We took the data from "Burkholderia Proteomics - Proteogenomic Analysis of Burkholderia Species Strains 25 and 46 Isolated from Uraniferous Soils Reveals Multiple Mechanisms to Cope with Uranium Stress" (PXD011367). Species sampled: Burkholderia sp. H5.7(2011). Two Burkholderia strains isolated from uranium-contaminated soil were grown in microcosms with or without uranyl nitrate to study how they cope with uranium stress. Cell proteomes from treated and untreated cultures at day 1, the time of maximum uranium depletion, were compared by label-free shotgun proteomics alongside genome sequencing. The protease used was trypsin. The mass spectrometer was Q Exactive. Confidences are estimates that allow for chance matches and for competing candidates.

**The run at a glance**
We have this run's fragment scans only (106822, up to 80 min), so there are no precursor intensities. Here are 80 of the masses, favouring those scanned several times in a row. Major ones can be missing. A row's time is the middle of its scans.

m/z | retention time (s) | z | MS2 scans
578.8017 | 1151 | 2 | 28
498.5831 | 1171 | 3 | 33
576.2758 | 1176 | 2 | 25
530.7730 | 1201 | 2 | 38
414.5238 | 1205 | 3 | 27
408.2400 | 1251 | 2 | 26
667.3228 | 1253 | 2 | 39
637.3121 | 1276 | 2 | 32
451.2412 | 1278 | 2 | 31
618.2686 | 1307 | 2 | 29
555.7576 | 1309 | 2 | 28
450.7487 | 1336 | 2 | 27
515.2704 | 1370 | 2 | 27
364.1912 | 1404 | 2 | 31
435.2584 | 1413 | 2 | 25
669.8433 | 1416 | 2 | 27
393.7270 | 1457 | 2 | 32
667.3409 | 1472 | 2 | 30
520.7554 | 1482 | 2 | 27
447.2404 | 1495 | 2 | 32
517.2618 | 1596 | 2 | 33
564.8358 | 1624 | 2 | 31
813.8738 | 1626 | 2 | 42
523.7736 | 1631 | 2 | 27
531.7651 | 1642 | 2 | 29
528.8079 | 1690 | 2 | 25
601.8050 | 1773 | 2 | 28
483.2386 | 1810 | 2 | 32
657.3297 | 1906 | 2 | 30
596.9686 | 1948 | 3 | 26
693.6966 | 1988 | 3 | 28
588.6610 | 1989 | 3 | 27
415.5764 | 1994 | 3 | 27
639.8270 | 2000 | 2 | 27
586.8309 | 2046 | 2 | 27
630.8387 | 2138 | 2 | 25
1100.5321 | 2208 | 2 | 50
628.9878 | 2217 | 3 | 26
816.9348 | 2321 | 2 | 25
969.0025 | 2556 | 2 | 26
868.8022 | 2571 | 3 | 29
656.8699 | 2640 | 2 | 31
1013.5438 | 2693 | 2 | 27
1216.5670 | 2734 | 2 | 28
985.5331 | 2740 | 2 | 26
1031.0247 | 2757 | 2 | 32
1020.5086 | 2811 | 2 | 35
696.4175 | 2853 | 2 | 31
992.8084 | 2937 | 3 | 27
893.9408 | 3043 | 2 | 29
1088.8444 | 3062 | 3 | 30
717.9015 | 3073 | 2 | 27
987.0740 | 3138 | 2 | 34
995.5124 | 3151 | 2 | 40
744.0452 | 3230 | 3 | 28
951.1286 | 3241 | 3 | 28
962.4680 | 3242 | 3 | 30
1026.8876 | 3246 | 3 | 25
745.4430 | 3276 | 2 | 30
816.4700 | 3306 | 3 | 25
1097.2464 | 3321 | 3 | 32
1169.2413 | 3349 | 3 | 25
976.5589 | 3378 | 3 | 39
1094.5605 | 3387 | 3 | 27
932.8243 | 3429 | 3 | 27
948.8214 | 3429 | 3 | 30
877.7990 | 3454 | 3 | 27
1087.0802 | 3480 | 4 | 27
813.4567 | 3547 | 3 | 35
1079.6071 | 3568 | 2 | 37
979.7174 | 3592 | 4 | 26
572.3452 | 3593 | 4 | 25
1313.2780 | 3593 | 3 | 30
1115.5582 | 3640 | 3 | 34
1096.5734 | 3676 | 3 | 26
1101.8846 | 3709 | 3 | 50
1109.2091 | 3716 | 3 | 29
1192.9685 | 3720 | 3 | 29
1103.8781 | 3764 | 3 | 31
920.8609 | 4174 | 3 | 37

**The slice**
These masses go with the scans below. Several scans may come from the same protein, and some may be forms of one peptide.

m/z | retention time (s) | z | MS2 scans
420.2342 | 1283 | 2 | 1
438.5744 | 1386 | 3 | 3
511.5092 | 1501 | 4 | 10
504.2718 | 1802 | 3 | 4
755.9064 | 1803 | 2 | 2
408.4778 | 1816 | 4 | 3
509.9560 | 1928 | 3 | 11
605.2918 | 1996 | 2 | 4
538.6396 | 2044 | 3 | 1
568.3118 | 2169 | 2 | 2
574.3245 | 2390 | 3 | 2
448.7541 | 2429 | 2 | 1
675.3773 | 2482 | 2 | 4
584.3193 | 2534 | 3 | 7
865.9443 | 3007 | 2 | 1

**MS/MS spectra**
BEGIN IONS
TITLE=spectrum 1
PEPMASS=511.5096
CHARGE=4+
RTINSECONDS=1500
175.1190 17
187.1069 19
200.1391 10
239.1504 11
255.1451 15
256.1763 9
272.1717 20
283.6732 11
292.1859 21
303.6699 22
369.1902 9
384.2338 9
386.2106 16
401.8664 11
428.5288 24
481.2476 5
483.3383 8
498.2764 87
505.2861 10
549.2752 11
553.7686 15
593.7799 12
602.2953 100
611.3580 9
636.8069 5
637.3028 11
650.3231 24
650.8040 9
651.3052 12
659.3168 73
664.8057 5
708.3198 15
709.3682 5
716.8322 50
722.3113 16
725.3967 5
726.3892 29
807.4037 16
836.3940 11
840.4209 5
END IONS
Peak assignments: none made
Possible sequences: none found

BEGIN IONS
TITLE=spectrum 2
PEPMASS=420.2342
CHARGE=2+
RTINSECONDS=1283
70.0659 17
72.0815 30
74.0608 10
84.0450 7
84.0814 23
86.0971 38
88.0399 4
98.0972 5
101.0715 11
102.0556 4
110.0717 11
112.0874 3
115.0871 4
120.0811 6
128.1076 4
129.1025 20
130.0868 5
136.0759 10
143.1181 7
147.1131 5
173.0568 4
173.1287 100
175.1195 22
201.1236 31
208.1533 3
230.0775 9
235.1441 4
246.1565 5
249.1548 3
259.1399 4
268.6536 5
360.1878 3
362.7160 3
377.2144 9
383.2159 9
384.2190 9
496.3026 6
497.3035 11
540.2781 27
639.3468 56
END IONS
Peak assignments:
m/z 72.08: imm V
m/z 74.06: a_1
m/z 112.09: imm R-NH3
m/z 136.08: imm Y
m/z 173.13: a_2
m/z 175.12: y_1
m/z 201.12: b_2
m/z 259.14: y_2-NH3
m/z 360.19: y_3-NH3
m/z 377.21: y_3
m/z 540.28: y_4
m/z 639.35: y_5
Possible sequences:
1. TVVYTTR (very strong)

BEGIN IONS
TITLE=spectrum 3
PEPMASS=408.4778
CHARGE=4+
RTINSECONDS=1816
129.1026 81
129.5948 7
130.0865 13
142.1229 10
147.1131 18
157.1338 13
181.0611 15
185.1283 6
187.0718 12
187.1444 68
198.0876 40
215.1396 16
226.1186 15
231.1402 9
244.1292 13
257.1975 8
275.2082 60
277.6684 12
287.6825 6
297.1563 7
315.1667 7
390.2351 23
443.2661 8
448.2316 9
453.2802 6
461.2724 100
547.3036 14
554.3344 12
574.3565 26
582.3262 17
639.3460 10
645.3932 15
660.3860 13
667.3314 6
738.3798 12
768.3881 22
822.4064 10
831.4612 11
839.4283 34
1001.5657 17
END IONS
Peak assignments: none made
Possible sequences: no reliable match

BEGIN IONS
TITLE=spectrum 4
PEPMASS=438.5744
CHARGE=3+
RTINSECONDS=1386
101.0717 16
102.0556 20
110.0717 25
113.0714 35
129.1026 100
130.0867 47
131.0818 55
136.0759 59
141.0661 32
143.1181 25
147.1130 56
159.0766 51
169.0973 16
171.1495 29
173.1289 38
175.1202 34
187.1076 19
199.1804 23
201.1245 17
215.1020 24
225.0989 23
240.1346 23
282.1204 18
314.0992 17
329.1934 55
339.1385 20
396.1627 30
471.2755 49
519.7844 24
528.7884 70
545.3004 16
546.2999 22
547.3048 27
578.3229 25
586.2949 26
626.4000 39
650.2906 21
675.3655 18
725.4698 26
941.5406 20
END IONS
Peak assignments:
m/z 102.06: imm E
m/z 110.07: imm H
m/z 129.10: y_1-H2O
m/z 130.09: y_1-NH3
m/z 131.08: a_2
m/z 141.07: b_2-H2O
m/z 147.11: y_1
m/z 159.08: b_2
m/z 173.13: int TV-CO
m/z 187.11: int VD-CO
m/z 201.12: int TV
m/z 215.10: int VD
m/z 240.13: b_3-H2O
m/z 471.28: y_8^2
m/z 519.78: y_9-H2O^2
m/z 528.79: y_9^2
m/z 578.32: y_10^2
m/z 626.40: y_5
m/z 725.47: y_6
m/z 941.54: y_8
Possible sequences:
1. GTVDSEVTHLKK (very strong)

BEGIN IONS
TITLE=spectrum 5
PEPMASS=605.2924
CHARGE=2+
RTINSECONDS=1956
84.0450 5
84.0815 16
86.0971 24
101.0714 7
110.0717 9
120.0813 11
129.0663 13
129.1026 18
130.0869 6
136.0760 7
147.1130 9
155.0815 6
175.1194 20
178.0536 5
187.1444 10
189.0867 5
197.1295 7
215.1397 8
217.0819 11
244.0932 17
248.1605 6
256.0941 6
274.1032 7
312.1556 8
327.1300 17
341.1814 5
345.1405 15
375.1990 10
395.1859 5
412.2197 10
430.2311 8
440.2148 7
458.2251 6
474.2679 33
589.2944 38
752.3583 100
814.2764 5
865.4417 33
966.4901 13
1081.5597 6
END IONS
Peak assignments:
m/z 84.05: imm E-H2O
m/z 86.10: imm L/I
m/z 101.07: a_2
m/z 129.07: b_2
m/z 136.08: imm Y
m/z 175.12: y_1
m/z 187.14: int TL-CO
m/z 189.09: int DT-CO
m/z 197.13: int TL-H2O
m/z 215.14: int TL
m/z 217.08: int DT
m/z 244.09: b_3
m/z 256.09: int GDT-H2O
m/z 274.10: int GDT
m/z 327.13: b_4-H2O
m/z 345.14: b_4
m/z 375.20: y_3
m/z 430.23: a_5
m/z 440.21: b_5-H2O
m/z 458.23: b_5
m/z 474.27: y_4
m/z 589.29: y_5
m/z 752.36: y_6
m/z 865.44: y_7
m/z 966.49: y_8
Possible sequences:
1. AGDTLYDVAER (very strong)

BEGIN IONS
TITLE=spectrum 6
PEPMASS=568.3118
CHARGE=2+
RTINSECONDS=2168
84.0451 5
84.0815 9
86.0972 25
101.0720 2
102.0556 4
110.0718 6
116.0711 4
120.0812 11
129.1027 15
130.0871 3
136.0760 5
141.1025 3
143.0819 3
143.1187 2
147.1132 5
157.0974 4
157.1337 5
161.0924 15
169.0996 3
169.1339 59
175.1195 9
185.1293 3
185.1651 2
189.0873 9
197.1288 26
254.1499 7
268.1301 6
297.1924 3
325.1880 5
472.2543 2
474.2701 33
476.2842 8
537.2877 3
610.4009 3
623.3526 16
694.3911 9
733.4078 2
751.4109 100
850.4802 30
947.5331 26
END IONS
Peak assignments:
m/z 86.10: imm L/I
m/z 120.08: imm F
m/z 129.10: int VG-CO
m/z 157.10: int VG
m/z 161.09: a_2
m/z 169.13: int PV-CO
m/z 175.12: y_1
m/z 189.09: b_2
m/z 197.13: int PV
m/z 254.15: int PVG
m/z 268.13: b_3-H2O
m/z 325.19: int PVGA
m/z 472.25: int PVGAF
m/z 474.27: y_9^2
m/z 476.28: y_4
m/z 623.35: y_5
m/z 694.39: y_6
m/z 733.41: y_7-H2O
m/z 751.41: y_7
m/z 850.48: y_8
m/z 947.53: y_9
Possible sequences:
1. TSPVGAFTLSR (very strong)

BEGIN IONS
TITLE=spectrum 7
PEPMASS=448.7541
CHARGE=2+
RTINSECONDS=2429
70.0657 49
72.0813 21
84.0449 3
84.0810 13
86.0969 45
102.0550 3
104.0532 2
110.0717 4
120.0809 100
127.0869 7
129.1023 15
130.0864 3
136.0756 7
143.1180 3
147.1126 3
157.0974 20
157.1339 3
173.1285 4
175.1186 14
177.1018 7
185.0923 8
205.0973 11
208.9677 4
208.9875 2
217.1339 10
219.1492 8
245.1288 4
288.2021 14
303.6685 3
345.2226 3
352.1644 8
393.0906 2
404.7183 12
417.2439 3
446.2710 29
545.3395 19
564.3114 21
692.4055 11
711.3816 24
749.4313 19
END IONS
Peak assignments:
m/z 72.08: imm V
m/z 86.10: imm L/I
m/z 120.08: imm F
m/z 175.12: y_1
m/z 177.10: a_2
m/z 205.10: b_2
m/z 345.22: y_3
m/z 352.16: b_3
m/z 446.27: y_4
m/z 545.34: y_5
m/z 692.41: y_6
m/z 749.43: y_7
Possible sequences:
1. FGFVTIGR (very strong)

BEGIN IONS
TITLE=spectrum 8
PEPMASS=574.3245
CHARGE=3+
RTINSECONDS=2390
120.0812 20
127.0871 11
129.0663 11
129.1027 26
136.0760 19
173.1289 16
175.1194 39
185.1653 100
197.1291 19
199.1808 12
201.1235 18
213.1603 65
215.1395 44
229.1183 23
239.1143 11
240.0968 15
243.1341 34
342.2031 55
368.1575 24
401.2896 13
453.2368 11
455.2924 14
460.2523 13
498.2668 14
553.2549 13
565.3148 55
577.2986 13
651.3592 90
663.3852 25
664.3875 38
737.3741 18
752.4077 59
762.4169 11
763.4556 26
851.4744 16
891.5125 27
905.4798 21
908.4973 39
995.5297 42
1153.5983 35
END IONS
Peak assignments:
m/z 173.13: int VT-CO
m/z 175.12: y_1
m/z 185.17: a_2
m/z 201.12: int VT
m/z 213.16: b_2
m/z 215.14: int EL-CO
m/z 229.12: int VE
m/z 243.13: int EL
m/z 342.20: b_3
m/z 455.29: b_4
m/z 498.27: y_9^2
m/z 577.30: y_11^2
m/z 651.36: y_5
m/z 752.41: y_6
m/z 851.47: y_7
m/z 908.50: y_8
m/z 995.53: y_9
m/z 1153.60: y_11
Possible sequences:
1. IVELLGTSGVTPHLER (very strong)

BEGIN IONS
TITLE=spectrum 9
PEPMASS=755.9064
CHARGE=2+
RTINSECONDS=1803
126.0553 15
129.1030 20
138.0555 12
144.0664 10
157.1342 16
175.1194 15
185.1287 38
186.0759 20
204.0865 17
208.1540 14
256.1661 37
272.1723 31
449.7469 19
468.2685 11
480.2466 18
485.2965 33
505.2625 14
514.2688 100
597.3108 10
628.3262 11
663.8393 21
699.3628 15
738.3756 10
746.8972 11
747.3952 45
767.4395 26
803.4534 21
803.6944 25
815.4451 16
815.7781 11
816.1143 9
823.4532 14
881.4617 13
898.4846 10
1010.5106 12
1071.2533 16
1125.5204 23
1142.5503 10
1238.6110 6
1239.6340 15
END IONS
Peak assignments:
m/z 157.13: a_2
m/z 175.12: y_1
m/z 185.13: b_2
m/z 256.17: b_3
m/z 272.17: y_2
m/z 449.75: y_8^2
m/z 468.27: y_4-NH3
m/z 485.30: y_4
m/z 505.26: y_9-H2O^2
m/z 514.27: y_9^2
m/z 597.31: y_5-NH3
m/z 628.33: y_11^2
m/z 663.84: y_12^2
m/z 699.36: y_13^2
m/z 746.90: p-H2O^2
m/z 747.40: p-NH3^2
m/z 881.46: y_8-NH3
m/z 898.48: y_8
m/z 1010.51: y_9-NH3
m/z 1125.52: y_10-NH3
m/z 1142.55: y_10
m/z 1238.61: y_11-NH3
m/z 1239.63: b_12
Possible sequences:
1. IAAIDENGLEGRPR (very strong)

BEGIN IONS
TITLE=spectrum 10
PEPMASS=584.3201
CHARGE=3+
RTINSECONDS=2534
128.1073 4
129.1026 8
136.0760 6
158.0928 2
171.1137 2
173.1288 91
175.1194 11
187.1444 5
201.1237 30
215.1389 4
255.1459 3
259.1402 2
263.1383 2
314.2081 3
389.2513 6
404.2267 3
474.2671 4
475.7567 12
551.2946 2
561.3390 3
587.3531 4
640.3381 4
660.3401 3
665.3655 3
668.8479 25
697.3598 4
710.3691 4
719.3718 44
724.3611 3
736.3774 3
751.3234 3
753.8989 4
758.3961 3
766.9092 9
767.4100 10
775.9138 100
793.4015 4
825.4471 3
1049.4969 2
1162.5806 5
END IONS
Peak assignments:
m/z 158.09: y_1-NH3
m/z 173.13: a_2
m/z 175.12: y_1
m/z 187.14: int LT-CO
m/z 201.12: b_2
m/z 215.14: int LT
m/z 259.14: y_2-NH3
m/z 314.21: b_3
m/z 389.25: y_3
m/z 475.76: y_7^2
m/z 640.34: y_10^2
m/z 660.34: y_11-NH3^2
m/z 665.37: y_5
m/z 668.85: y_11^2
m/z 710.37: y_12-H2O^2
m/z 719.37: y_12^2
m/z 766.91: y_13-H2O^2
m/z 767.41: y_13-H2O^2 isotope
m/z 775.91: y_13^2
m/z 825.45: y_14^2
Possible sequences:
1. TVLTGTLDREFELTR (very strong)

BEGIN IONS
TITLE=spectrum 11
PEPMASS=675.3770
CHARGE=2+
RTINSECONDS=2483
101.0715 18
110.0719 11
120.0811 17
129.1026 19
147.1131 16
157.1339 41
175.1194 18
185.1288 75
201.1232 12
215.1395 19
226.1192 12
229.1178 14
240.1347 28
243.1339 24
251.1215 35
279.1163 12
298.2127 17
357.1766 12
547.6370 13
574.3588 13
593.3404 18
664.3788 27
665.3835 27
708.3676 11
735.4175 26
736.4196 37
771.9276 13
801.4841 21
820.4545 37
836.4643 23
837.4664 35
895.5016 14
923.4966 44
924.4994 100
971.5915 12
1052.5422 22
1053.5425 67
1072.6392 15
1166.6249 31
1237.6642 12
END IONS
Peak assignments:
m/z 157.13: a_2
m/z 175.12: y_1
m/z 185.13: b_2
m/z 298.21: b_3
m/z 593.34: y_5
m/z 664.38: y_6
m/z 735.42: y_7
m/z 836.46: y_8
m/z 923.50: y_9
m/z 1052.54: y_10
Possible sequences:
1. LALESTAAYLAAR (very strong)

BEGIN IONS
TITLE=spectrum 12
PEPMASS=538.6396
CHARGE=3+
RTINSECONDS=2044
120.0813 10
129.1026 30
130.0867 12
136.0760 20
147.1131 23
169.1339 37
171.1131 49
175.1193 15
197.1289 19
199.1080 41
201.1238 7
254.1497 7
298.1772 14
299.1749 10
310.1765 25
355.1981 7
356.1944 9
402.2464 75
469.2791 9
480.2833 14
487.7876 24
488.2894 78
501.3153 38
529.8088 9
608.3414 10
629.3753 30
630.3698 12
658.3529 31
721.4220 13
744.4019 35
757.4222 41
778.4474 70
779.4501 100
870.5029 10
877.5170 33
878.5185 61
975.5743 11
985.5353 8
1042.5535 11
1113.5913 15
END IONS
Peak assignments:
m/z 175.12: y_1
m/z 402.25: y_4
m/z 501.32: y_5
m/z 629.38: y_7
m/z 658.35: b_6
m/z 744.40: y_8
m/z 757.42: b_7
m/z 870.50: b_8
m/z 985.54: b_9
m/z 1042.55: b_10
m/z 1113.59: b_11
Possible sequences:
1. ATTRVEVLDGAVGVAR (very strong)

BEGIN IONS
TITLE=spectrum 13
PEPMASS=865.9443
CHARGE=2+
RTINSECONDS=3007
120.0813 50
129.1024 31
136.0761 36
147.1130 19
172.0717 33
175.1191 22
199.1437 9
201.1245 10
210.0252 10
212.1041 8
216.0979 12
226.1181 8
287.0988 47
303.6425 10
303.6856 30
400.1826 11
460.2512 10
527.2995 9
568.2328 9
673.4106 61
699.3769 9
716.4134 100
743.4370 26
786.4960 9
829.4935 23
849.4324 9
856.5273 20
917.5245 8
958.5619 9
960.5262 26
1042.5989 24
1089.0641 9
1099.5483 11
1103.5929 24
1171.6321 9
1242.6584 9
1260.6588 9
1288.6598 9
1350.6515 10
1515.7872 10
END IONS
Peak assignments:
m/z 175.12: y_1
m/z 216.10: b_2
m/z 460.25: y_4
m/z 743.44: y_7
m/z 856.53: y_8
m/z 1042.60: y_9
m/z 1171.63: y_10
m/z 1515.79: y_14
Possible sequences:
1. SQTGDAEWIALVADVR (strong)

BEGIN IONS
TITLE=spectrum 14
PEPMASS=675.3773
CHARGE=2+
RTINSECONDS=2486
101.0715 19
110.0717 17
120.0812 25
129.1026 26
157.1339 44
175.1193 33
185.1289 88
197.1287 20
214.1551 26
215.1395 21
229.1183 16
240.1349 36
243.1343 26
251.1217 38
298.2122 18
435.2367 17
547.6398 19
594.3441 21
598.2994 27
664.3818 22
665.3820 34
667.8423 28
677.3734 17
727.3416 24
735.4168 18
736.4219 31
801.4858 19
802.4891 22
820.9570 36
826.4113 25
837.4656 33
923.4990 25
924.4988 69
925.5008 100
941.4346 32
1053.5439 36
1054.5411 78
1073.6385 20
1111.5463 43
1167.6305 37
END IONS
The same precursor as scan 11 and at about the same time. Shared peaks include scan 11's b_2, b_3, y_1, y_6, y_7 and y_9.
Peak assignments:
m/z 157.13: a_2
m/z 175.12: y_1
m/z 185.13: b_2
m/z 298.21: b_3
m/z 664.38: y_6
m/z 735.42: y_7
m/z 923.50: y_9
Possible sequences:
1. LALESTAAYLAAR (very strong)

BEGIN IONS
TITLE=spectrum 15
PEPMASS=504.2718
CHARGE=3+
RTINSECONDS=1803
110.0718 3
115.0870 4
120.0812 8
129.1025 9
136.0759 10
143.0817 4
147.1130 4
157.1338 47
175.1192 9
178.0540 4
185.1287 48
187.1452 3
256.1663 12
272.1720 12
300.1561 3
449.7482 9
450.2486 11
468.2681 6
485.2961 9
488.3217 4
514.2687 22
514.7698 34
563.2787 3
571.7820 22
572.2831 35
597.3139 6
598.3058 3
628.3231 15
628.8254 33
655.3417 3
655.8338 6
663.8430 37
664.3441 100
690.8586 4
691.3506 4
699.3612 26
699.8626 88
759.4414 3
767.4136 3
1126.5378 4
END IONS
The same neutral mass as scan 9, in a different charge state and at about the same time. Shared peaks include that scan's y_1, y_2, y_4, y_8^2, y_9^2, y_11^2, y_12^2 and y_13^2.
Peak assignments:
m/z 115.09: int AA-CO
m/z 143.08: int AA
m/z 157.13: a_2
m/z 175.12: y_1
m/z 185.13: b_2
m/z 256.17: b_3
m/z 272.17: y_2
m/z 300.16: int AID
m/z 449.75: y_8^2
m/z 468.27: y_4-NH3
m/z 485.30: y_4
m/z 514.27: y_9^2
m/z 571.78: y_10^2
m/z 597.31: y_5-NH3
m/z 628.32: y_11^2
m/z 663.84: y_12^2
m/z 699.36: y_13^2
m/z 767.41: y_7-NH3
Possible sequences:
1. IAAIDENGLEGRPR (very strong)

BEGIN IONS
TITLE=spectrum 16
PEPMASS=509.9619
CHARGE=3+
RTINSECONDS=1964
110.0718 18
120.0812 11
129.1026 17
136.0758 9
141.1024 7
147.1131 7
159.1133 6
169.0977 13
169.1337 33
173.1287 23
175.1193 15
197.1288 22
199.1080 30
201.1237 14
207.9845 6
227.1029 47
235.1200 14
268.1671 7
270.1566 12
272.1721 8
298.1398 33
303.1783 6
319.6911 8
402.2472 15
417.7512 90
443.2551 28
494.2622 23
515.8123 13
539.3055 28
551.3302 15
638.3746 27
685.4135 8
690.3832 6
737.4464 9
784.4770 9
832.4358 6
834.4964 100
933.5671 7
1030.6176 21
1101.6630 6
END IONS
Peak assignments:
m/z 110.07: imm H
m/z 141.10: int AP-CO
m/z 169.10: int AP
m/z 169.13: int PV-CO
m/z 173.13: a_2
m/z 175.12: y_1
m/z 197.13: int PV
m/z 199.11: int PE-CO
m/z 201.12: b_2
m/z 227.10: int PE
m/z 268.17: int APV
m/z 270.16: y_4^2
m/z 298.14: int PEA
m/z 303.18: y_2
m/z 319.69: y_5^2
m/z 402.25: y_3
m/z 417.75: y_7^2
m/z 443.26: y_12^3
m/z 494.26: int PEAPV
m/z 515.81: y_9^2
m/z 539.31: y_4
m/z 551.33: y_10^2
m/z 638.37: y_5
m/z 737.45: y_6
m/z 834.50: y_7
m/z 933.57: y_8
m/z 1030.62: y_9
m/z 1101.66: y_10
Possible sequences:
1. ISPEAPVPVVHVQR (very strong)

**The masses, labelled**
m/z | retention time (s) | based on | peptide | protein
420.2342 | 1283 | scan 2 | TVVYTTR | Peptidase M23 (A0A103R4W7)
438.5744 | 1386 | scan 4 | GTVDSEVTHLKK | Peptidase M23 (A0A103R4W7)
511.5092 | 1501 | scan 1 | not assigned | -
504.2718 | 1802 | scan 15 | IAAIDENGLEGRPR | Peptidase M23 (A0A103R4W7)
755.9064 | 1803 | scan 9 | IAAIDENGLEGRPR | Peptidase M23 (A0A103R4W7)
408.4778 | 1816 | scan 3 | not assigned | -
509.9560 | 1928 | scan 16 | ISPEAPVPVVHVQR | Carbohydrate kinase PfkB domain-containing protein (A0A1R1J587)
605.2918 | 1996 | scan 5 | AGDTLYDVAER | Peptidase M23 (A0A103R4W7)
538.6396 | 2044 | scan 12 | ATTRVEVLDGAVGVAR | Peptidase M23 (A0A103R4W7)
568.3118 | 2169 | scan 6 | TSPVGAFTLSR | Peptidase M23 (A0A103R4W7)
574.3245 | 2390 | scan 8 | IVELLGTSGVTPHLER | Carbohydrate kinase PfkB domain-containing protein (A0A1R1J587)
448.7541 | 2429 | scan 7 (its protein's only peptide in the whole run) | FGFVTIGR | rimI (rests on one peptide)
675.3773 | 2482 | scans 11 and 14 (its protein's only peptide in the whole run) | LALESTAAYLAAR | GntR family transcriptional regulator (A0A0J5WQS3) (rests on one peptide)
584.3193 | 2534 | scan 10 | TVLTGTLDREFELTR | Peptidase M23 (A0A103R4W7)
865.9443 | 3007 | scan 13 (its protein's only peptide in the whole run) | SQTGDAEWIALVADVR | MerR family transcriptional regulator (A0A102IFA4) (rests on one peptide)

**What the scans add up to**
- Scans 2, 4, 5, 6, 9, 10, 12 and 15: 7 peptides of Peptidase M23 (WJ33_03970, A0A103R4W7, Burkholderia ubonensis). These scans cover residues 50-67, 176-202, 233-248, 347-360 and 450-460 of its 460 residues.
- Scans 8 and 16: 2 peptides of Carbohydrate kinase PfkB domain-containing protein (BW685_28685, A0A1R1J587, Burkholderia ubonensis). These scans cover residues 52-65 and 102-117 of its 329 residues.